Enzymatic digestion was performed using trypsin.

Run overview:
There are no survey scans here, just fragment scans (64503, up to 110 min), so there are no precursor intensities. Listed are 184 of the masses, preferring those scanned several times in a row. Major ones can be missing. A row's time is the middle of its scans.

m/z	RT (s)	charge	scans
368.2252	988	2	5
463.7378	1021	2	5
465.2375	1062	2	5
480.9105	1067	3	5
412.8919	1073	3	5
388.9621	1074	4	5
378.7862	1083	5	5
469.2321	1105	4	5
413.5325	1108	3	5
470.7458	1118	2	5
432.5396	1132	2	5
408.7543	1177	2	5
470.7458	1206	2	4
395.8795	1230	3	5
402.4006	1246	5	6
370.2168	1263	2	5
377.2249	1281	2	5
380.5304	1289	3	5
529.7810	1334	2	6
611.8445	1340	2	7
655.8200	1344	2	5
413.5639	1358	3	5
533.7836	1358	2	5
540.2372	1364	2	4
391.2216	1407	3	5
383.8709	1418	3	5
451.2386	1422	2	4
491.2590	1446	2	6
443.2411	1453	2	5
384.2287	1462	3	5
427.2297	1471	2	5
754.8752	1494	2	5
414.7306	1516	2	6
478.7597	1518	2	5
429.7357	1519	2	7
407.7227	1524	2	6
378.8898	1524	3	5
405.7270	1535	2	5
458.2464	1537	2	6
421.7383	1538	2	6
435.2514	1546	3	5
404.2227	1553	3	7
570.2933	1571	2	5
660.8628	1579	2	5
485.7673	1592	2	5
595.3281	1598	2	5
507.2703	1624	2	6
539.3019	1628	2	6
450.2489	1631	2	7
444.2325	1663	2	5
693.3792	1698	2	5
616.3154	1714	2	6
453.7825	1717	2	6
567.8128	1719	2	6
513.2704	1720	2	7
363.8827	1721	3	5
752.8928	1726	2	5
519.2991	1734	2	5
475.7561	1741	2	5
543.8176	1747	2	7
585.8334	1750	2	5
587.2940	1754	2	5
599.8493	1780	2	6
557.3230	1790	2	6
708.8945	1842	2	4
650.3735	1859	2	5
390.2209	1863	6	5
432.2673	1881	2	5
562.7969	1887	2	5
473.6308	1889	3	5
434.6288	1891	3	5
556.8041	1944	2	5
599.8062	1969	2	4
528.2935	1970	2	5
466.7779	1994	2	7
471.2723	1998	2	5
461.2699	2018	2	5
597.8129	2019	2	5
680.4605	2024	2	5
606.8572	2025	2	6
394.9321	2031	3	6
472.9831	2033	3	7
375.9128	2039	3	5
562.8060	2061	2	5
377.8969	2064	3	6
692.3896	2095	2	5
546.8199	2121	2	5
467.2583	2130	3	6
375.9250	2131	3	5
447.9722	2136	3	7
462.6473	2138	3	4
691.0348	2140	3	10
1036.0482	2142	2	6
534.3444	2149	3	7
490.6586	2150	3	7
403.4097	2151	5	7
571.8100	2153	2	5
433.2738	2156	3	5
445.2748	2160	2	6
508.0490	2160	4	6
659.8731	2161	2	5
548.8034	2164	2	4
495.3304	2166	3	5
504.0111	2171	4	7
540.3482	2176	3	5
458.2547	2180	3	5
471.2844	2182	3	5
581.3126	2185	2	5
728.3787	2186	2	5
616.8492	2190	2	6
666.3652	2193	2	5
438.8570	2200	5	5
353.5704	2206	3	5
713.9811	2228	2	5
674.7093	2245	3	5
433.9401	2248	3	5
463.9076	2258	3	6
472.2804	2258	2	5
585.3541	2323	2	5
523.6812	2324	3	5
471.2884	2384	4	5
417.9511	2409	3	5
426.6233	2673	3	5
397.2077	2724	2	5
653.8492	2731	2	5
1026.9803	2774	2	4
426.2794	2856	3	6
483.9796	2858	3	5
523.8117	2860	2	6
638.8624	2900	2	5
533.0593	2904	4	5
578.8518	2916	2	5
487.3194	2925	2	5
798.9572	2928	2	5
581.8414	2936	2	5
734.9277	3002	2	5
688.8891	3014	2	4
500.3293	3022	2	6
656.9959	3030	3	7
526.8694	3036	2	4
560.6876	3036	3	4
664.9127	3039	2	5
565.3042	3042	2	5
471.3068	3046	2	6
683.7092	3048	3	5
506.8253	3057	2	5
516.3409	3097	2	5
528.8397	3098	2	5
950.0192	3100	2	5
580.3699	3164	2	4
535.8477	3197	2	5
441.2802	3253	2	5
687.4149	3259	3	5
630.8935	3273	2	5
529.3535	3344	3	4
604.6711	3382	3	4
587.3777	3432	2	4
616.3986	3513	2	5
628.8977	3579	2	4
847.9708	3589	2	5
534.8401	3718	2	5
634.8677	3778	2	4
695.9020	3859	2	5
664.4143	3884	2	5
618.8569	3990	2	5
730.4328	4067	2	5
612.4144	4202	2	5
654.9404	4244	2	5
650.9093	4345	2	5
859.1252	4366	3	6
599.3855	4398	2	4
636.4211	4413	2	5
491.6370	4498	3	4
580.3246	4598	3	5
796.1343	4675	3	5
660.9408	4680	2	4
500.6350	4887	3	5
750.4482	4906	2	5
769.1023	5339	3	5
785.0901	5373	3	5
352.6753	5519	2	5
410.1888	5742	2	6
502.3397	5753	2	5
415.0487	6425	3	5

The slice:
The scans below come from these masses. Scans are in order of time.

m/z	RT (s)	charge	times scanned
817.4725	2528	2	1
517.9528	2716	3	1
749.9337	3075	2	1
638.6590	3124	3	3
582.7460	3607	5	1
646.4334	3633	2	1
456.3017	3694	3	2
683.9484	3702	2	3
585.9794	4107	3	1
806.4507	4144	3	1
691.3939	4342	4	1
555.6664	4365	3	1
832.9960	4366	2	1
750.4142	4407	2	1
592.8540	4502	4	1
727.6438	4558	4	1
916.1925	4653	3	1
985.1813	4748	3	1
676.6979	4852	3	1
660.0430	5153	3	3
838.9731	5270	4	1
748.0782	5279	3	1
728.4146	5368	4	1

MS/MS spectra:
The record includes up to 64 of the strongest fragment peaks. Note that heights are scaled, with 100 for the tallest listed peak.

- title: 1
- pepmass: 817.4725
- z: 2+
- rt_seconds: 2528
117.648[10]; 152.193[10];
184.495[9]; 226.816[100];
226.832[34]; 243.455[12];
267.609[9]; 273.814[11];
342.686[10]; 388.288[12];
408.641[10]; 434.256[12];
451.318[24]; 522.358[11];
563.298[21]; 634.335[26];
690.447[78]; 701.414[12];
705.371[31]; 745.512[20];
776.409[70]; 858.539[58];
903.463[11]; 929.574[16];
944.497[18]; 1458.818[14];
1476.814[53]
Ion assignments: -
Sequences that fit: unassigned

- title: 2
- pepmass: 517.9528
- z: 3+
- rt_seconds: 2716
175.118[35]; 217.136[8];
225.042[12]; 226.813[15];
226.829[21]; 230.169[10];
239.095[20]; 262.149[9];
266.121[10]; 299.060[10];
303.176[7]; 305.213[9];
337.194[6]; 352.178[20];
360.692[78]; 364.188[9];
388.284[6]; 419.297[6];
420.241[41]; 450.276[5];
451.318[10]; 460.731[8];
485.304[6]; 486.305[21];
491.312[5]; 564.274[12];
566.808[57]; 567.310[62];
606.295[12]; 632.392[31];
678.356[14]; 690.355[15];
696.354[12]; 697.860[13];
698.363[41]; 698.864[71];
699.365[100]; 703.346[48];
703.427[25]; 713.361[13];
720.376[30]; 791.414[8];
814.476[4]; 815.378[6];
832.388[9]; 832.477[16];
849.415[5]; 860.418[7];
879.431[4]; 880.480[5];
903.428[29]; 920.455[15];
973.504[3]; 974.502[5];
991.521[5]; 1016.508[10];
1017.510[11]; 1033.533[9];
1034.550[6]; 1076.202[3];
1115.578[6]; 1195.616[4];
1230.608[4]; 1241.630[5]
Ion assignments:
m/z 175.118: y(1)+ +R
m/z 720.376: y(5)+
m/z 360.692: y(5)++
m/z 849.415: y(6)+ +E
m/z 920.455: y(7)+ +A
m/z 460.731: y(7)++
m/z 1033.533: y(8)+ +I
m/z 566.808: y(9)++ +V
m/z 420.241: b(1)+ +(tmtpro)-D
m/z 632.392: b(3)+ +VI
m/z 703.427: b(4)+ +A
m/z 832.477: b(5)+ +E
m/z 606.295: y(4)-NH3+
m/z 703.346: y(5)-NH3+
m/z 352.178: y(5)-NH3++
m/z 832.388: y(6)-NH3+
m/z 903.428: y(7)-NH3+
m/z 1016.508: y(8)-NH3+
m/z 1115.578: y(9)-NH3+
m/z 491.312: a(2)+
m/z 305.213: tag ion
m/z 567.310: y(9)++ isotope
m/z 1017.510: y(8)-NH3+ isotope
Sequences that fit:
  (tmtpro)-DVIAEPYRER	high

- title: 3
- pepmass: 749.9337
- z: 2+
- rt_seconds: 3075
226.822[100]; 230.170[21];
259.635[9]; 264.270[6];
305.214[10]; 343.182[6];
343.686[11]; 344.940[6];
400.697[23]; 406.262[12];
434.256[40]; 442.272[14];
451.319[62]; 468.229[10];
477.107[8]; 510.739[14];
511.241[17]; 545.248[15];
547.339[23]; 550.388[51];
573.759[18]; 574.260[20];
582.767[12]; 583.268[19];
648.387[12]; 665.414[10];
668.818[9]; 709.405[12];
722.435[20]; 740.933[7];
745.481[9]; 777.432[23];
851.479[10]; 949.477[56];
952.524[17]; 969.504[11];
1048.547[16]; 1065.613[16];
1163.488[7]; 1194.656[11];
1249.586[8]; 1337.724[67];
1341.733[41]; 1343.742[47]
Ion assignments:
m/z 451.319: y(1)+ +K(tmtpro)
m/z 550.388: y(2)+ +V
m/z 665.414: y(3)+ +D
m/z 722.435: y(4)+ +G
m/z 851.479: y(5)+ +E
m/z 952.524: y(6)+ +T
m/z 1065.613: y(7)+ +L
m/z 434.256: b(1)+ +(tmtpro)-E
m/z 547.339: b(2)+ +L
m/z 648.387: b(3)+ +T
m/z 777.432: b(4)+ +E
m/z 949.477: b(6)+ +GD
m/z 1048.547: b(7)+ +V
m/z 406.262: a(1)+
m/z 740.933: p-H2O++
m/z 305.214: tag ion
Sequences that fit:
  (tmtpro)-ELTEGDVK(tmtpro)	high

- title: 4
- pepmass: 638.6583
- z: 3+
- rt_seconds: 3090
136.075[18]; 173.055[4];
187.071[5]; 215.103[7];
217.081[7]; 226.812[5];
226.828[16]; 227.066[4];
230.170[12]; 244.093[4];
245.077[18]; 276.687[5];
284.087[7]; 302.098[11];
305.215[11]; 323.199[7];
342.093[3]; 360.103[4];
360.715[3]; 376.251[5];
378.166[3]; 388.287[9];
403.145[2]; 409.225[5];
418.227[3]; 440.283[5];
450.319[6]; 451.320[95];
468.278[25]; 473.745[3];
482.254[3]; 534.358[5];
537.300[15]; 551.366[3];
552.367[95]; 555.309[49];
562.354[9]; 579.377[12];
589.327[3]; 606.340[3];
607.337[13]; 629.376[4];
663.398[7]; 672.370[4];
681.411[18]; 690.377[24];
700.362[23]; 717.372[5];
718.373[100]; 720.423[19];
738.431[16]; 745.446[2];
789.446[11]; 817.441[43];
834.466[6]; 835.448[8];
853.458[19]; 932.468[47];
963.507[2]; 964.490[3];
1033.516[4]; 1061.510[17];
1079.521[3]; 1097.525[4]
Ion assignments:
m/z 451.320: y(1)+ +K(tmtpro)
m/z 552.367: y(2)+ +T
m/z 276.687: y(2)++
m/z 681.411: y(3)+ +E
m/z 738.431: y(4)+ +G
m/z 853.458: y(5)+ +N(deam)
m/z 1097.525: y(7)+ +DE
m/z 468.278: b(1)+ +(tmtpro)-Y
m/z 555.309: b(2)+ +S
m/z 718.373: b(3)+ +Y
m/z 817.441: b(4)+ +V
m/z 932.468: b(5)+ +D
m/z 1061.510: b(6)+ +E
m/z 534.358: y(2)-H2O+
m/z 663.398: y(3)-H2O+
m/z 720.423: y(4)-H2O+
m/z 360.715: y(4)-H2O++
m/z 835.448: y(5)-H2O+
m/z 418.227: y(5)-H2O++
m/z 964.490: y(6)-H2O+
m/z 1079.521: y(7)-H2O+
m/z 537.300: b(2)-H2O+
m/z 700.362: b(3)-H2O+
m/z 440.283: a(1)+
m/z 690.377: a(3)+
m/z 789.446: a(4)+
m/z 1033.516: a(6)+
m/z 173.055: int(N(deam)G)
m/z 187.071: int(GE)
m/z 215.103: int(VD)
m/z 217.081: int(DE-CO)
m/z 227.066: int(DE-H2O)
m/z 245.077: int(DE)
m/z 284.087: int(EN(deam)G-H2O)
m/z 302.098: int(EN(deam)G)
m/z 342.093: int(DEN(deam)-H2O)
m/z 360.103: int(DEN(deam))
m/z 378.166: int(YVD)
m/z 403.145: int(N(deam)GET)
m/z 136.075: Y immonium
m/z 305.215: tag ion
Sequences that fit:
  (tmtpro)-YSYVDEN(deam)GETK(tmtpro)	high

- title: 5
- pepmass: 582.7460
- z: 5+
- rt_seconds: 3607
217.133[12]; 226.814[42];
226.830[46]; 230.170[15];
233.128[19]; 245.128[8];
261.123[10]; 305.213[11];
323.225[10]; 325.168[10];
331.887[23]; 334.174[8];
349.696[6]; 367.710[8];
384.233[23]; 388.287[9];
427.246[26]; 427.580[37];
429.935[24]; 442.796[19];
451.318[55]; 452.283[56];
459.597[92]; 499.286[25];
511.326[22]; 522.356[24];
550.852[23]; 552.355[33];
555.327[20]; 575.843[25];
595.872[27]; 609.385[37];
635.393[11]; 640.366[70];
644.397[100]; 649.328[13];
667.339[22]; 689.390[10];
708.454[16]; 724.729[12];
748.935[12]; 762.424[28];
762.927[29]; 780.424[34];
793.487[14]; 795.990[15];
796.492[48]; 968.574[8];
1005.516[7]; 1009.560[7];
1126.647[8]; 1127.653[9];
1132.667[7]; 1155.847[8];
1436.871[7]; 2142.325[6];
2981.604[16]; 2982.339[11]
Ion assignments:
m/z 451.318: y(1)+ +K(tmtpro)
m/z 552.355: y(4)++ +YGK(tmtpro)
m/z 595.872: y(5)++ +S
m/z 644.397: y(6)++ +P
m/z 429.935: y(6)+++
m/z 442.796: b(2)++ +(tmtpro)-K(tmtpro)F
m/z 511.326: b(3)++ +H
m/z 575.843: b(4)++ +E
m/z 384.233: b(4)+++
m/z 640.366: b(5)++ +E
m/z 427.246: b(5)+++
m/z 459.597: b(6)+++ +P
m/z 762.424: b(7)++ +F
m/z 635.393: y(6)-H2O++
m/z 1132.667: b(4)-H2O+
m/z 217.133: int(PF-CO)
m/z 245.128: int(PF)
m/z 305.213: tag ion
m/z 427.580: b(5)+++ isotope
m/z 762.927: b(7)++ isotope
Sequences that fit:
  (tmtpro)-K(tmtpro)FHEEPFVPSYGK(tmtpro)K(tmtpro)	high

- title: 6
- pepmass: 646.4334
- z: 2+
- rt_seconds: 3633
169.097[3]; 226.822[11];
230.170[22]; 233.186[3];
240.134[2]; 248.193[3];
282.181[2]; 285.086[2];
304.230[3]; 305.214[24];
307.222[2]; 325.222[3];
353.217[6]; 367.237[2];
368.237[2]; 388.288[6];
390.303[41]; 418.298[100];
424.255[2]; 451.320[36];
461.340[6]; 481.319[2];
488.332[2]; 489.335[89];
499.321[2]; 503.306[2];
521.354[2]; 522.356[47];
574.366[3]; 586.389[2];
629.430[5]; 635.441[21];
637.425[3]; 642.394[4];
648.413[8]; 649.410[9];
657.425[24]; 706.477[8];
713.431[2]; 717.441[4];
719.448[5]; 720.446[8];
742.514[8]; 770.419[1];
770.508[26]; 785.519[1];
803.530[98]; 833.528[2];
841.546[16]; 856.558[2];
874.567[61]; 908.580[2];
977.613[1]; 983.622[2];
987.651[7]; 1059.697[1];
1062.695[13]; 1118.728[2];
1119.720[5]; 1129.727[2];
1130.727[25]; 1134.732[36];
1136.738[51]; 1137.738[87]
Ion assignments:
m/z 451.320: y(1)+ +K(tmtpro)
m/z 522.356: y(2)+ +A
m/z 635.441: y(3)+ +I
m/z 706.477: y(4)+ +A
m/z 803.530: y(5)+ +P
m/z 874.567: y(6)+ +A
m/z 418.298: b(1)+ +(tmtpro)-I
m/z 489.335: b(2)+ +A
m/z 586.389: b(3)+ +P
m/z 657.425: b(4)+ +A
m/z 770.508: b(5)+ +I
m/z 841.546: b(6)+ +A
m/z 390.303: a(1)+
m/z 461.340: a(2)+
m/z 629.430: a(4)+
m/z 742.514: a(5)+
m/z 637.425: p-H2O++
m/z 169.097: int(AP)
m/z 240.134: int(APA)
m/z 282.181: int(PAI)
m/z 353.217: int(APAI)
m/z 305.214: tag ion
Sequences that fit:
  (tmtpro)-IAPAIAK(tmtpro)	fairly high

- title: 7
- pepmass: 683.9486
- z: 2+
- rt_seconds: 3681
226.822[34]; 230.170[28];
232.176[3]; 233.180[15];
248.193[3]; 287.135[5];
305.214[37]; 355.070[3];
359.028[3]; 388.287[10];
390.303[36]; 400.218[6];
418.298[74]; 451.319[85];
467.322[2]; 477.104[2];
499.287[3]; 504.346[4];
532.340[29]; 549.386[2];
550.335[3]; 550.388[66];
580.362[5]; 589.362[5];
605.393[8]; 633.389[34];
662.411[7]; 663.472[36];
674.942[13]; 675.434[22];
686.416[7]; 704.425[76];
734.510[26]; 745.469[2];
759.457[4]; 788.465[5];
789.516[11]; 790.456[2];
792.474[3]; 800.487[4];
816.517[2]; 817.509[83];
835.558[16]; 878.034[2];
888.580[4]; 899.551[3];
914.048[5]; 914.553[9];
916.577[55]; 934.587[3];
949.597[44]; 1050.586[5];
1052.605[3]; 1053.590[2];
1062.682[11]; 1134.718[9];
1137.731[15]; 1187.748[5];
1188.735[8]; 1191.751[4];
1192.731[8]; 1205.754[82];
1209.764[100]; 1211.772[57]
Ion assignments:
m/z 451.319: y(1)+ +K(tmtpro)
m/z 550.388: y(2)+ +V
m/z 663.472: y(3)+ +I
m/z 734.510: y(4)+ +A
m/z 835.558: y(5)+ +T
m/z 949.597: y(6)+ +N
m/z 418.298: b(1)+ +(tmtpro)-I
m/z 532.340: b(2)+ +N
m/z 633.389: b(3)+ +T
m/z 704.425: b(4)+ +A
m/z 817.509: b(5)+ +I
m/z 916.577: b(6)+ +V
m/z 686.416: b(4)-H2O+
m/z 800.487: b(5)-NH3+
m/z 899.551: b(6)-NH3+
m/z 390.303: a(1)+
m/z 504.346: a(2)+
m/z 605.393: a(3)+
m/z 789.516: a(5)+
m/z 888.580: a(6)+
m/z 674.942: p-H2O++
m/z 675.434: p-NH3++
m/z 287.135: int(NTA)
m/z 400.218: int(NTAI)
m/z 305.214: tag ion
Sequences that fit:
  (tmtpro)-INTAIVK(tmtpro)	high

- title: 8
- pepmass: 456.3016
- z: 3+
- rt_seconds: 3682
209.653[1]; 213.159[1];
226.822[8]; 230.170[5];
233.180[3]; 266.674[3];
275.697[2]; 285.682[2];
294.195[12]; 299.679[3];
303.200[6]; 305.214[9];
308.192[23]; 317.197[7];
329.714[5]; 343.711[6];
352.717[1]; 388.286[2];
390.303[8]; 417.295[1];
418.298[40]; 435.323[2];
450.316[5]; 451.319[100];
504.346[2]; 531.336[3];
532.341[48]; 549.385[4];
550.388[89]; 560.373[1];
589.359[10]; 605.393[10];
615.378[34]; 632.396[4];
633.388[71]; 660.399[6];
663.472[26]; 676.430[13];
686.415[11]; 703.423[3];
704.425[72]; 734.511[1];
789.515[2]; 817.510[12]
Same neutral mass as scan 7, at another charge and at about the same time. Shared peaks include scan 7's b(2)+, b(3)+, b(4)+, b(5)+, y(1)+, y(2)+, y(3)+ and y(4)+.
Ion assignments:
m/z 451.319: y(1)+ +K(tmtpro)
m/z 550.388: y(2)+ +V
m/z 275.697: y(2)++
m/z 663.472: y(3)+ +I
m/z 734.511: y(4)+ +A
m/z 418.298: b(1)+ +(tmtpro)-I
m/z 532.341: b(2)+ +N
m/z 633.388: b(3)+ +T
m/z 704.425: b(4)+ +A
m/z 817.510: b(5)+ +I
m/z 615.378: b(3)-H2O+
m/z 686.415: b(4)-H2O+
m/z 390.303: a(1)+
m/z 504.346: a(2)+
m/z 605.393: a(3)+
m/z 676.430: a(4)+
m/z 789.515: a(5)+
m/z 213.159: int(IV)
m/z 305.214: tag ion
Sequences that fit:
  (tmtpro)-INTAIVK(tmtpro)	high

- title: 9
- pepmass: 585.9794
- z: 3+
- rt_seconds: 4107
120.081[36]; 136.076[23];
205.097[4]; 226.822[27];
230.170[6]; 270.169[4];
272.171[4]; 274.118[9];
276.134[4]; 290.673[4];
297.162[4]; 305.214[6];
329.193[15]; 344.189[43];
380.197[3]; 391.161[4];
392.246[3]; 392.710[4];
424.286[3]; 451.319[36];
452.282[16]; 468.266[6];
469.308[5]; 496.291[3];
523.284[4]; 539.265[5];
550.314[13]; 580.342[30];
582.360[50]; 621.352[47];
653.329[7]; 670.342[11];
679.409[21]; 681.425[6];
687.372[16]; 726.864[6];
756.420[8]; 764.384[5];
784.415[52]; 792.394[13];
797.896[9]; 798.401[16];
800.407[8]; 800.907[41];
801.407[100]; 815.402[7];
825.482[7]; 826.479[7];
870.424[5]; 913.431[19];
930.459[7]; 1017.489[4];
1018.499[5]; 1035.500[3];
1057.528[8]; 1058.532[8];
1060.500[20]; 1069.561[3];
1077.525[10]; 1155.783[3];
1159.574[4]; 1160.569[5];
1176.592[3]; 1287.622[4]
Ion assignments:
m/z 272.171: y(2)+ +PR
m/z 329.193: y(3)+ +G
m/z 687.372: y(6)+ +AMR
m/z 344.189: y(6)++
m/z 930.459: y(9)+ +GAD
m/z 1077.525: y(10)+ +F
m/z 539.265: y(10)++
m/z 1176.592: y(11)+ +V
m/z 452.282: b(1)+ +(tmtpro)-F
m/z 580.342: b(2)+ +Q
m/z 679.409: b(3)+ +V
m/z 826.479: b(4)+ +F
m/z 1069.561: b(7)+ +GAD
m/z 468.266: y(4)-NH3+
m/z 670.342: y(6)-NH3+
m/z 913.431: y(9)-NH3+
m/z 1060.500: y(10)-NH3+
m/z 1159.574: y(11)-NH3+
m/z 1287.622: y(12)-NH3+
m/z 424.286: a(1)+
m/z 276.134: int(FGA)
m/z 391.161: int(FGAD)
m/z 120.081: F immonium
m/z 305.214: tag ion
m/z 1160.569: y(11)-NH3+ isotope
Sequences that fit:
  (tmtpro)-FQVFGADAMRGPR	high
Probable second peptide in the scan: (tmtpro)-SGTAYFGSVMK(tmtpro) (3+, m/z 585.99): y(1)+ 451.319, b(3)+ 550.314, y(2)+ 582.360, b(4)+ 621.352, y(3)+ 681.425, b(5)+ 784.415, y(5)+ 825.482

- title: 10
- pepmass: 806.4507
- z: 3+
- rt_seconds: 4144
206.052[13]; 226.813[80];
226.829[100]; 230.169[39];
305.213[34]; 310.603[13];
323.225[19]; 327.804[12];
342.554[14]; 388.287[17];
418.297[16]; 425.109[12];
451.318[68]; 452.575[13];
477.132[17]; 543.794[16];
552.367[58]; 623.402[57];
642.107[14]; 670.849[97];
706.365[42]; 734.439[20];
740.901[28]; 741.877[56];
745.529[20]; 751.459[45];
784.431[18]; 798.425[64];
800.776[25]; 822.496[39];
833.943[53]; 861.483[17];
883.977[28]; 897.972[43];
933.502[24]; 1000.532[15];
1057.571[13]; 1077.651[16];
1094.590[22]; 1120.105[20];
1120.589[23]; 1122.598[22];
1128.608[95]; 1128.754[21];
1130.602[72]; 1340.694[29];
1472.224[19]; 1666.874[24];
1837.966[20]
Ion assignments:
m/z 451.318: y(1)+ +K(tmtpro)
m/z 552.367: y(2)+ +T
m/z 623.402: y(3)+ +A
m/z 751.459: y(4)+ +Q
m/z 822.496: y(5)+ +A
m/z 1077.651: y(8)+ +AAL
m/z 1000.532: y(15)++
m/z 418.297: b(1)+ +(tmtpro)-L
m/z 1340.694: b(8)+
m/z 670.849: b(8)++
m/z 706.365: b(9)++ +A
m/z 741.877: b(10)++ +A
m/z 798.425: b(11)++ +L
m/z 1666.874: b(12)+ +A
m/z 833.943: b(12)++
m/z 897.972: b(13)++ +Q
m/z 734.439: y(4)-NH3+
m/z 861.483: b(4)-NH3+
m/z 800.776: p-NH3+++
m/z 305.213: tag ion
Sequences that fit:
  (tmtpro)-LNW(kyn)RPYSDAALAQATK(tmtpro)	fairly high

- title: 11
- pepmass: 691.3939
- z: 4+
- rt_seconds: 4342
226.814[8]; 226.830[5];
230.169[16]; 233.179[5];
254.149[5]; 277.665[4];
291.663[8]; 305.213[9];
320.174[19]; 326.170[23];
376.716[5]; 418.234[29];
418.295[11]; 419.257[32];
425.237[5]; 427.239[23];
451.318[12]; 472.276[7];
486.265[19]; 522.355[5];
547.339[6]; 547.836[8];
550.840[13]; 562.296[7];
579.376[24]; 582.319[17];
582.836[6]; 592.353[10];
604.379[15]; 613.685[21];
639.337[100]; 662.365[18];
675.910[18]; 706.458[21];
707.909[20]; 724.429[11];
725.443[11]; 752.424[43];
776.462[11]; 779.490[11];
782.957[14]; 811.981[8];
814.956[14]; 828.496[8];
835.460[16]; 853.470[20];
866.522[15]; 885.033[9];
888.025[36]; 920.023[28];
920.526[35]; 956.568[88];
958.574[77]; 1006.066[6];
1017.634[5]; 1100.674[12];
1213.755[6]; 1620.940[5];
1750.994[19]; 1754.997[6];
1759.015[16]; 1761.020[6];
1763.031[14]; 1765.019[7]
Ion assignments:
m/z 486.265: y(4)+
m/z 1017.634: y(6)+ +VK(tmtpro)
m/z 582.836: y(7)++ +M(ox)
m/z 707.909: y(9)++ +HL
m/z 472.276: y(9)+++
m/z 814.956: y(11)++ +DV
m/z 920.023: y(13)++ +PI
m/z 613.685: y(13)+++
m/z 1006.066: y(15)++ +TA
m/z 419.257: b(1)+ +(tmtpro)-N
m/z 582.319: b(2)+ +Y
m/z 639.337: b(3)+ +G
m/z 752.424: b(4)+ +I
m/z 853.470: b(5)+ +T
m/z 1100.674: y(7)-CH4SO+
m/z 550.840: y(7)-CH4SO++
m/z 1213.755: y(8)-CH4SO+
m/z 675.910: y(9)-CH4SO++
m/z 782.957: y(11)-CH4SO++
m/z 888.025: y(13)-CH4SO++
m/z 835.460: b(5)-H2O+
m/z 724.429: a(4)+
m/z 326.170: int(PID)
m/z 425.237: int(PIDV)
m/z 562.296: int(PIDVH)
m/z 776.462: int(M(ox)VK(tmtpro)P)
m/z 305.213: tag ion
m/z 920.526: y(13)++ isotope
Sequences that fit:
  (tmtpro)-NYGITAPIDVHLM(ox)VK(tmtpro)PVDR	high
Probable second peptide in the scan: (tmtpro)-LEDK(tmtpro)LSSLGAK(tmtpro) (3+, m/z 691.76): y(1)+ 451.318, y(2)+ 522.355, b(2)+ 547.339, y(3)+ 579.376, b(3)+ 662.365, y(5)+ 779.490, y(6)+ 866.522

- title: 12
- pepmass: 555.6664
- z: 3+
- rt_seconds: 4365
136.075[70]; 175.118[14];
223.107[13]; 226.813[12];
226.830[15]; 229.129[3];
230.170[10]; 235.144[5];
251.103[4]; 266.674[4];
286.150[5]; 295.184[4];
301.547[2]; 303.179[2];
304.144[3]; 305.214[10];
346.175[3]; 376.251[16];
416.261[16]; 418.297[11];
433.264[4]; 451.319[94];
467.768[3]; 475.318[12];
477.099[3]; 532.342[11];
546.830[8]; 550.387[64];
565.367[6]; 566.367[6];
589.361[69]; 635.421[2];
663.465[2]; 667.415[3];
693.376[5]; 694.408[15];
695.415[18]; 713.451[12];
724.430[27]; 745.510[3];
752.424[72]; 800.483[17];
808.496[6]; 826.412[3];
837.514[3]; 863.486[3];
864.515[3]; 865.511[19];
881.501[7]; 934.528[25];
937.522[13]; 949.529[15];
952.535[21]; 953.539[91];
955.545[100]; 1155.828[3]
Ion assignments:
m/z 451.319: y(1)+ +K(tmtpro)
m/z 550.387: y(2)+ +V
m/z 713.451: y(3)+ +Y
m/z 800.483: y(4)+ +S
m/z 376.251: b(1)+ +(tmtpro)-A
m/z 475.318: b(2)+ +V
m/z 532.342: b(3)+ +G
m/z 589.361: b(4)+ +G
m/z 752.424: b(5)+ +Y
m/z 865.511: b(6)+ +L
m/z 952.535: b(7)+ +S
m/z 934.528: b(7)-H2O+
m/z 724.430: a(5)+
m/z 837.514: a(6)+
m/z 223.107: int(SY-CO)
m/z 251.103: int(SY)
m/z 136.075: Y immonium
m/z 305.214: tag ion
Sequences that fit:
  (tmtpro)-AVGGYLSYVK(tmtpro)	high

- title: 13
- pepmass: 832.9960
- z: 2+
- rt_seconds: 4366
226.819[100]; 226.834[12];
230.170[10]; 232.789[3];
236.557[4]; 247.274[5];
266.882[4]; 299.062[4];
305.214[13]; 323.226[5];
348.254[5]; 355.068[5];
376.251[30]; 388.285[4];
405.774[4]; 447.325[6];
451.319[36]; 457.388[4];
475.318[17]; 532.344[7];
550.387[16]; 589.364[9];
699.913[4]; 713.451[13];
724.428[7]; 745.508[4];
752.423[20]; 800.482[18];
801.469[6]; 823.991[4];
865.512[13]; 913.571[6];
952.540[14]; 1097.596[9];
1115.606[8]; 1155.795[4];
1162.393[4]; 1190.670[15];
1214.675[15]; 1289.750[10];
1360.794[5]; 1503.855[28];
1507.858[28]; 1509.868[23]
Same neutral mass as scan 12, at another charge and at about the same time. Recurring here: scan 12's b(4)+, b(5)+, b(6)+, b(7)+, y(1)+, y(2)+, y(3)+ and y(4)+.
Ion assignments:
m/z 451.319: y(1)+ +K(tmtpro)
m/z 550.387: y(2)+ +V
m/z 713.451: y(3)+ +Y
m/z 800.482: y(4)+ +S
m/z 913.571: y(5)+ +L
m/z 1190.670: y(8)+ +GGY
m/z 1289.750: y(9)+ +V
m/z 376.251: b(1)+ +(tmtpro)-A
m/z 475.318: b(2)+ +V
m/z 532.344: b(3)+ +G
m/z 589.364: b(4)+ +G
m/z 752.423: b(5)+ +Y
m/z 865.512: b(6)+ +L
m/z 952.540: b(7)+ +S
m/z 1115.606: b(8)+ +Y
m/z 1214.675: b(9)+ +V
m/z 1097.596: b(8)-H2O+
m/z 348.254: a(1)+
m/z 447.325: a(2)+
m/z 724.428: a(5)+
m/z 823.991: p-H2O++
m/z 305.214: tag ion
Sequences that fit:
  (tmtpro)-AVGGYLSYVK(tmtpro)	high

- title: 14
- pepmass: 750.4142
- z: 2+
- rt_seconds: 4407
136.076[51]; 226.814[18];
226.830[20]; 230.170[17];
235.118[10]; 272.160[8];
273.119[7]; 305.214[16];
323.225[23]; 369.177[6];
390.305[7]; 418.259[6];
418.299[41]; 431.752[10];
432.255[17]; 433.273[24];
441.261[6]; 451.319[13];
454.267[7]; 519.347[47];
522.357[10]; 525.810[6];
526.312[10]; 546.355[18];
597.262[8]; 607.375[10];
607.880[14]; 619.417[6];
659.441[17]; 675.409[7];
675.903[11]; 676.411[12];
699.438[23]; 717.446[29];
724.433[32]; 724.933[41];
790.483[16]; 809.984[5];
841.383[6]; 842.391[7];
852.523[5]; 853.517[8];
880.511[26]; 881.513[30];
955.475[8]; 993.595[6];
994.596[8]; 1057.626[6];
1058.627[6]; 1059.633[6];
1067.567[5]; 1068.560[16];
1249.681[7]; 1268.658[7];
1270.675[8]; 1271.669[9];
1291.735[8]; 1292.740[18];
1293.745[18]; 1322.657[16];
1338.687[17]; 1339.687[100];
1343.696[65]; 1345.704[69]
Ion assignments:
m/z 597.262: y(5)+
m/z 841.383: y(7)+ +MI
m/z 1067.567: y(9)+ +LL
m/z 433.273: b(1)+ +(tmtpro)-Q
m/z 546.355: b(2)+ +L
m/z 659.441: b(3)+ +L
m/z 790.483: b(4)+ +M
m/z 273.119: y(2)-NH3+
m/z 136.076: Y immonium
m/z 305.214: tag ion
Sequences that fit:
  (tmtpro)-QLLMISGYDR	fairly high

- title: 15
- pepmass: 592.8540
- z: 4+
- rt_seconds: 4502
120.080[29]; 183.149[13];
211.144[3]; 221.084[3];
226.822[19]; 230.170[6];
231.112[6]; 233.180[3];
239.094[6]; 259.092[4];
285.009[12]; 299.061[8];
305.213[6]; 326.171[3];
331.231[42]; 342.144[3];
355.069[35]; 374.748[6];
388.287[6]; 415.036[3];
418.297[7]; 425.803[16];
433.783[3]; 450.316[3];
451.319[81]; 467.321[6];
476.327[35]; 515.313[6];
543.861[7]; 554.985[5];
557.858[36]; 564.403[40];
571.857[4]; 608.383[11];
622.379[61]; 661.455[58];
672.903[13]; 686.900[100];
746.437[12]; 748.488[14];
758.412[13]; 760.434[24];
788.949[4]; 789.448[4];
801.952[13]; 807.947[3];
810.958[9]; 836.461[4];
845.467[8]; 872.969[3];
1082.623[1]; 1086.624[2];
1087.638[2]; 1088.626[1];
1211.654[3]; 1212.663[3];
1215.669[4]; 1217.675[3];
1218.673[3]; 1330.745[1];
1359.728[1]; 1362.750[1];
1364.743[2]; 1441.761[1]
Ion assignments:
m/z 451.319: y(1)+ +K(tmtpro)
m/z 564.403: y(2)+ +L
m/z 661.455: y(3)+ +P
m/z 331.231: y(3)++
m/z 748.488: y(4)+ +S
m/z 374.748: y(4)++
m/z 418.297: b(1)+ +(tmtpro)-L
m/z 425.803: b(2)++ +K(tmtpro)
m/z 476.327: b(3)++ +T
m/z 557.858: b(4)++ +Y
m/z 622.379: b(5)++ +E
m/z 686.900: b(6)++ +E
m/z 760.434: b(7)++ +F
m/z 810.958: b(8)++ +T
m/z 467.321: b(3)-H2O++
m/z 801.952: b(8)-H2O++
m/z 845.467: b(9)-H2O++
m/z 183.149: int(PL-CO)
m/z 211.144: int(PL)
m/z 259.092: int(EE)
m/z 120.080: F immonium
m/z 305.213: tag ion
Sequences that fit:
  (tmtpro)-LK(tmtpro)TYEEFTSPLK(tmtpro)	high

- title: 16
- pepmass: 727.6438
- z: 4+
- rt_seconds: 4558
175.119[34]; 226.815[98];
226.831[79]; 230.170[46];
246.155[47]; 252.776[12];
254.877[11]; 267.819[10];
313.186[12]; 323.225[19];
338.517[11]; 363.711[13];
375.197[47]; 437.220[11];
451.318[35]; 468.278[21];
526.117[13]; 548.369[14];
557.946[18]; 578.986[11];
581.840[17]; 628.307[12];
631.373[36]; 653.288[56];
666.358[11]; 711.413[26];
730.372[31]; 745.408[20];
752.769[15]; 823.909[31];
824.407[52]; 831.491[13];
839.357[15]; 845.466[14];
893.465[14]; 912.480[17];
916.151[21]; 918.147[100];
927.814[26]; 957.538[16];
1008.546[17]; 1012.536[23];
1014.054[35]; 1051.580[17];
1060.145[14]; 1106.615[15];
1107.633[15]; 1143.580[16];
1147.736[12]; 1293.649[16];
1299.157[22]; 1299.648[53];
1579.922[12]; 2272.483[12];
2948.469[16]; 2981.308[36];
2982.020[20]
Ion assignments:
m/z 175.119: y(1)+ +R
m/z 246.155: y(2)+ +A
m/z 375.197: y(3)+ +E
m/z 653.288: y(5)+ +YD
m/z 839.357: y(7)+ +AD
m/z 823.909: y(11)++
m/z 468.278: b(1)+ +(tmtpro)-Y
m/z 730.372: b(3)+ +FD
m/z 581.840: b(4)++ +K(tmtpro)
m/z 631.373: b(5)++ +V
m/z 711.413: int(MK(tmtpro)F)
m/z 824.407: y(11)++ isotope
Sequences that fit:
  (tmtpro)-YFDK(tmtpro)VPMK(tmtpro)FADYDEAR	high

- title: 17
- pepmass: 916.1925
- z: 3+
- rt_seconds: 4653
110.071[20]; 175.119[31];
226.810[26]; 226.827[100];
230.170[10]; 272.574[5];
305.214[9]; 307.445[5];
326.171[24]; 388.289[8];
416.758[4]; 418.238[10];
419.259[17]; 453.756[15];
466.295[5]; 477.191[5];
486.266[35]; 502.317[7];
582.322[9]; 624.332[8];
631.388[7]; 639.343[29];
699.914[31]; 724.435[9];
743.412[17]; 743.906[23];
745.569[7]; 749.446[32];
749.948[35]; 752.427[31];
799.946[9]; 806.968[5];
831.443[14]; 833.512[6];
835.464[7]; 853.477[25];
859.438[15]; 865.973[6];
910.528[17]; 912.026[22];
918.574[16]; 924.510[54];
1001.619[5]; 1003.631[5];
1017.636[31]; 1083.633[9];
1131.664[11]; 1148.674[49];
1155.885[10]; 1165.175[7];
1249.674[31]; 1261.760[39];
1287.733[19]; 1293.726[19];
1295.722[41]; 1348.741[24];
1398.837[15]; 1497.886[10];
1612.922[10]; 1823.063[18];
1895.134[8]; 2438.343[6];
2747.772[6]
Relative to scan 11, the neutral mass is about 15.99 Da lighter. The peaks in common include that scan's b(1)+, b(2)+, b(3)+, b(4)+, b(5)+, y(4)+ and y(6)+. Moved by the same mass, divided by the ion's charge: scan 11's y(9)++ to 699.914, y(11)++ to 806.968, y(13)++ to 912.026.
Ion assignments:
m/z 175.119: y(1)+ +R
m/z 486.266: y(4)+ +PVD
m/z 918.574: y(5)+ +K(tmtpro)
m/z 1017.636: y(6)+ +V
m/z 1148.674: y(7)+ +M
m/z 1261.760: y(8)+ +L
m/z 631.388: y(8)++
m/z 1398.837: y(9)+ +H
m/z 699.914: y(9)++
m/z 1497.886: y(10)+ +V
m/z 749.446: y(10)++
m/z 1612.922: y(11)+ +D
m/z 806.968: y(11)++
m/z 1823.063: y(13)+ +PI
m/z 912.026: y(13)++
m/z 419.259: b(1)+ +(tmtpro)-N
m/z 582.322: b(2)+ +Y
m/z 639.343: b(3)+ +G
m/z 752.427: b(4)+ +I
m/z 853.477: b(5)+ +T
m/z 924.510: b(6)+ +A
m/z 1249.674: b(9)+ +PID
m/z 1348.741: b(10)+ +V
m/z 743.412: b(11)++ +H
m/z 799.946: b(12)++ +L
m/z 1131.664: y(7)-NH3+
m/z 835.464: b(5)-H2O+
m/z 724.435: a(4)+
m/z 910.528: p-NH3+++
m/z 326.171: int(PID)
m/z 110.071: H immonium
m/z 305.214: tag ion
m/z 749.948: y(10)++ isotope
Sequences that fit:
  (tmtpro)-NYGITAPIDVHLMVK(tmtpro)PVDR	high

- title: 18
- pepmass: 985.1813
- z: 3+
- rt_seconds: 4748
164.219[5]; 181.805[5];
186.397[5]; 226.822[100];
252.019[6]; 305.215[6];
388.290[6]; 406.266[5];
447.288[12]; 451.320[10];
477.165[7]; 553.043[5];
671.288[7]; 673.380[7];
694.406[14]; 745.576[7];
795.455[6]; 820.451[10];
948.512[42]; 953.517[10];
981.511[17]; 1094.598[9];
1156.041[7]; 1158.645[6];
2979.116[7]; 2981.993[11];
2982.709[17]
Ion assignments:
m/z 451.320: y(1)+ +K(tmtpro)
m/z 694.406: y(4)+ +GGE
m/z 795.455: y(5)+ +T
m/z 981.511: y(7)+ +GE
m/z 1094.598: y(8)+ +L
m/z 447.288: b(2)+ +(tmtpro)-AA
m/z 673.380: b(4)+ +PE
m/z 820.451: b(5)+ +F
m/z 948.512: b(6)+ +Q
m/z 1158.645: b(8)+ +PL
m/z 671.288: int(PLSEDE)
m/z 305.215: tag ion
Sequences that fit:
  (tmtpro)-AAPEFQPLSEDELQLGETGGEK(tmtpro)	fairly high

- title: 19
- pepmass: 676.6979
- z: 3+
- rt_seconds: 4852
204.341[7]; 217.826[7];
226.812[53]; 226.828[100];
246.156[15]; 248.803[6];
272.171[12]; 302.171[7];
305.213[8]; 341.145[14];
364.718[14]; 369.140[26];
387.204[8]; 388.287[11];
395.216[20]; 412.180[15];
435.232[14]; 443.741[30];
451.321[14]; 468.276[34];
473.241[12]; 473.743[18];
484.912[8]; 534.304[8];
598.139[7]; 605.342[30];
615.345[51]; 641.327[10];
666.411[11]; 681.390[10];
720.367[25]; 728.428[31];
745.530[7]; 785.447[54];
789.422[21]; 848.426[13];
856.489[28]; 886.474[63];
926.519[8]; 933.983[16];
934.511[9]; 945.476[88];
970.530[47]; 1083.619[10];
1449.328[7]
Ion assignments:
m/z 272.171: y(2)+ +PR
m/z 435.232: y(3)+ +Y
m/z 534.304: y(4)+ +V
m/z 605.342: y(5)+ +A
m/z 720.367: y(6)+ +D
m/z 848.426: y(7)+ +Q
m/z 945.476: y(8)+ +P
m/z 473.241: y(8)++
m/z 468.276: b(1)+ +(tmtpro)-Y
m/z 615.345: b(2)+ +F
m/z 728.428: b(3)+ +L
m/z 785.447: b(4)+ +G
m/z 856.489: b(5)+ +A
m/z 970.530: b(6)+ +N
m/z 1083.619: b(7)+ +L
m/z 341.145: int(PQD)
m/z 412.180: int(PQDA)
m/z 305.213: tag ion
Sequences that fit:
  (tmtpro)-YFLGANLPQDAVYPR	high

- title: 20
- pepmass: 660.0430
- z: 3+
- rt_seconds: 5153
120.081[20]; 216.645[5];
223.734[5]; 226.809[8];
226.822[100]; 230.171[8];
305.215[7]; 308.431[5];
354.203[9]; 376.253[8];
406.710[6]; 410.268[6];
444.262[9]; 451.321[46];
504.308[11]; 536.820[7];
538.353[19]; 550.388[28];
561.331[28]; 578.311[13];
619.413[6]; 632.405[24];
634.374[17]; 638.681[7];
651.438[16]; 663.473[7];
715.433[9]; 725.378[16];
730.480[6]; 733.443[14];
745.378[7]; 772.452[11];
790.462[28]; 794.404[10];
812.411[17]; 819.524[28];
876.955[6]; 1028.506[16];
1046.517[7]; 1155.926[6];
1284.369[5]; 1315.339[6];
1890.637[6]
Ion assignments:
m/z 451.321: y(1)+ +K(tmtpro)
m/z 538.353: y(2)+ +S
m/z 651.438: y(3)+ +L
m/z 819.524: y(5)+ +PA
m/z 410.268: y(5)++
m/z 578.311: b(3)+ +(tmtpro)-GSE
m/z 725.378: b(4)+ +F
m/z 812.411: b(5)+ +S
m/z 1046.517: b(7)+ +FS
m/z 794.404: b(5)-H2O+
m/z 1028.506: b(7)-H2O+
m/z 120.081: F immonium
m/z 305.215: tag ion
Sequences that fit:
  (tmtpro)-GSEFSFSIPALSK(tmtpro)	high

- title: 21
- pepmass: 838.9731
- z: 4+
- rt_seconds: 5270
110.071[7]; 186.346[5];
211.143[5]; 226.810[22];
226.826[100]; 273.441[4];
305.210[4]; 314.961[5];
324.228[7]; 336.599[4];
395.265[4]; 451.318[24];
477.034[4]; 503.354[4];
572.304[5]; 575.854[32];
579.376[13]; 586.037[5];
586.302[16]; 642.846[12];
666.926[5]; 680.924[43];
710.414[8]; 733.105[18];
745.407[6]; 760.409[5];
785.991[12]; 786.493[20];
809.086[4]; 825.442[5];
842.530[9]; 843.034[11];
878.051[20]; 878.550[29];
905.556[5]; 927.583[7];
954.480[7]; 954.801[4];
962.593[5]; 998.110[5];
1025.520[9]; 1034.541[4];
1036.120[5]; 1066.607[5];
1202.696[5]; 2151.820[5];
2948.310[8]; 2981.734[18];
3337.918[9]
Ion assignments:
m/z 451.318: y(1)+ +K(tmtpro)
m/z 579.376: y(2)+ +Q
m/z 710.414: y(3)+ +M
m/z 825.442: y(4)+ +D
m/z 954.480: y(5)+ +E
m/z 1025.520: y(6)+ +A
m/z 575.854: b(5)++
m/z 680.924: b(7)++ +PI
m/z 785.991: b(9)++ +PI
m/z 842.530: b(10)++ +I
m/z 878.051: b(11)++ +A
m/z 927.583: b(12)++ +V
m/z 962.593: b(13)-NH3++
m/z 998.110: b(14)-NH3++
m/z 324.228: int(IPI)
m/z 395.265: int(PIIA)
m/z 305.210: tag ion
m/z 786.493: b(9)++ isotope
m/z 843.034: b(10)++ isotope
m/z 878.550: b(11)++ isotope
Sequences that fit:
  (tmtpro)-DQGLK(tmtpro)PIPIIAVSANAMAEDMQK(tmtpro)	high

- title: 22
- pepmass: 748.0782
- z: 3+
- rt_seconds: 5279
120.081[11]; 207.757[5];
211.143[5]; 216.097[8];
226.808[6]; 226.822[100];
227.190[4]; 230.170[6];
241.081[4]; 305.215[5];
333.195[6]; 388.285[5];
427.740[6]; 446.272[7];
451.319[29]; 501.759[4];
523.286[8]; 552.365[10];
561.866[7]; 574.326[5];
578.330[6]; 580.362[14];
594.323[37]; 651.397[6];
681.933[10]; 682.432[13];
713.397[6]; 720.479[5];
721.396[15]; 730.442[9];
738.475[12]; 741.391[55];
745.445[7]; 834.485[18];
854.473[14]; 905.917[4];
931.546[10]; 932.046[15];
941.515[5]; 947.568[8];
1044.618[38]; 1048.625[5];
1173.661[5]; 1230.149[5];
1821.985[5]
Ion assignments:
m/z 446.272: y(4)+
m/z 574.326: y(5)+ +Q
m/z 721.396: y(6)+ +F
m/z 834.485: y(7)+ +L
m/z 947.568: y(8)+ +I
m/z 1044.618: y(9)+ +P
m/z 1173.661: y(10)+ +E
m/z 523.286: b(2)+ +(tmtpro)-SM
m/z 594.323: b(3)+ +A
m/z 741.391: b(4)+ +F
m/z 854.473: b(5)+ +I
m/z 941.515: b(6)+ +S
m/z 578.330: y(10)-H2O++
m/z 713.397: a(4)+
m/z 211.143: int(PI)
m/z 216.097: int(SQ)
m/z 120.081: F immonium
m/z 305.215: tag ion
Sequences that fit:
  (tmtpro)-SMAFISQEPILFQGTLR	high

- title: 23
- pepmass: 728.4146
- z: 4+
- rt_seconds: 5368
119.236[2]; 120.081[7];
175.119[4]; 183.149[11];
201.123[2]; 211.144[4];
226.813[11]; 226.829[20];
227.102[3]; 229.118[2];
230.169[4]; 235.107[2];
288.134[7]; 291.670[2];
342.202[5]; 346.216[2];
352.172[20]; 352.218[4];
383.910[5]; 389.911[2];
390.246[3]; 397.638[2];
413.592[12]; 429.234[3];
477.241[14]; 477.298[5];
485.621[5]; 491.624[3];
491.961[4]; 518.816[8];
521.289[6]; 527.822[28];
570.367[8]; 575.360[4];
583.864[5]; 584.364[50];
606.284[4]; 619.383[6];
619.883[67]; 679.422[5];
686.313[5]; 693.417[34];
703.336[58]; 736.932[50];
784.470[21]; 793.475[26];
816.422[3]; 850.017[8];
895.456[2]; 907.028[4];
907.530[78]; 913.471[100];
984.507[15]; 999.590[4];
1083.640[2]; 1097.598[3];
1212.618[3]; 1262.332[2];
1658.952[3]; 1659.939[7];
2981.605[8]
Ion assignments:
m/z 175.119: y(1)+ +R
m/z 477.241: y(5)+
m/z 606.284: y(6)+ +E
m/z 703.336: y(7)+ +P
m/z 352.172: y(7)++
m/z 816.422: y(8)+ +I
m/z 913.471: y(9)+ +P
m/z 984.507: y(10)+ +A
m/z 1097.598: y(11)+ +L
m/z 1212.618: y(12)+ +D
m/z 521.289: b(2)+ +(tmtpro)-TD
m/z 477.298: b(3)++ +K(tmtpro)
m/z 527.822: b(4)++ +T
m/z 584.364: b(5)++ +I
m/z 619.883: b(6)++ +A
m/z 693.417: b(7)++ +F
m/z 736.932: b(8)++ +S
m/z 793.475: b(9)++ +L
m/z 850.017: b(10)++ +L
m/z 907.530: b(11)++ +D
m/z 999.590: b(13)++ +LA
m/z 686.313: y(7)-NH3+
m/z 895.456: y(9)-H2O+
m/z 518.816: b(4)-H2O++
m/z 575.360: b(5)-H2O++
m/z 784.470: b(9)-H2O++
m/z 183.149: int(PI-CO)
m/z 201.123: int(SL)
m/z 211.144: int(PI)
m/z 227.102: int(PE)
m/z 229.118: int(LD)
m/z 235.107: int(FS)
m/z 342.202: int(LLD)
m/z 429.234: int(SLLD)
m/z 120.081: F immonium
Sequences that fit:
  (tmtpro)-TDK(tmtpro)TIAFSLLDLAPIPEGSSAR	high

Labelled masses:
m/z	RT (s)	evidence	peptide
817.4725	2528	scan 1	not assigned
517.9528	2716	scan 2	(tmtpro)-DVIAEPYRER
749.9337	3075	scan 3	(tmtpro)-ELTEGDVK(tmtpro)
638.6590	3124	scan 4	(tmtpro)-YSYVDEN(deam)GETK(tmtpro)
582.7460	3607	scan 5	(tmtpro)-K(tmtpro)FHEEPFVPSYGK(tmtpro)K(tmtpro)
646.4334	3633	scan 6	(tmtpro)-IAPAIAK(tmtpro)
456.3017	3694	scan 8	(tmtpro)-INTAIVK(tmtpro)
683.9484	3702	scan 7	(tmtpro)-INTAIVK(tmtpro)
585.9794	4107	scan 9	(tmtpro)-FQVFGADAMRGPR
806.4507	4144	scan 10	(tmtpro)-LNW(kyn)RPYSDAALAQATK(tmtpro)
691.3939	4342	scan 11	(tmtpro)-NYGITAPIDVHLM(ox)VK(tmtpro)PVDR
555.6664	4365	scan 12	(tmtpro)-AVGGYLSYVK(tmtpro)
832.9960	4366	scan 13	(tmtpro)-AVGGYLSYVK(tmtpro)
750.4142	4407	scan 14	(tmtpro)-QLLMISGYDR
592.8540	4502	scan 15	(tmtpro)-LK(tmtpro)TYEEFTSPLK(tmtpro)
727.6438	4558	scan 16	(tmtpro)-YFDK(tmtpro)VPMK(tmtpro)FADYDEAR
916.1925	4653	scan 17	(tmtpro)-NYGITAPIDVHLMVK(tmtpro)PVDR
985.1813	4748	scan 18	(tmtpro)-AAPEFQPLSEDELQLGETGGEK(tmtpro)
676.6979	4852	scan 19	(tmtpro)-YFLGANLPQDAVYPR
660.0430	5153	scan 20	(tmtpro)-GSEFSFSIPALSK(tmtpro)
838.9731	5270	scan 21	(tmtpro)-DQGLK(tmtpro)PIPIIAVSANAMAEDMQK(tmtpro)
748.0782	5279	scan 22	(tmtpro)-SMAFISQEPILFQGTLR
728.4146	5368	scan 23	(tmtpro)-TDK(tmtpro)TIAFSLLDLAPIPEGSSAR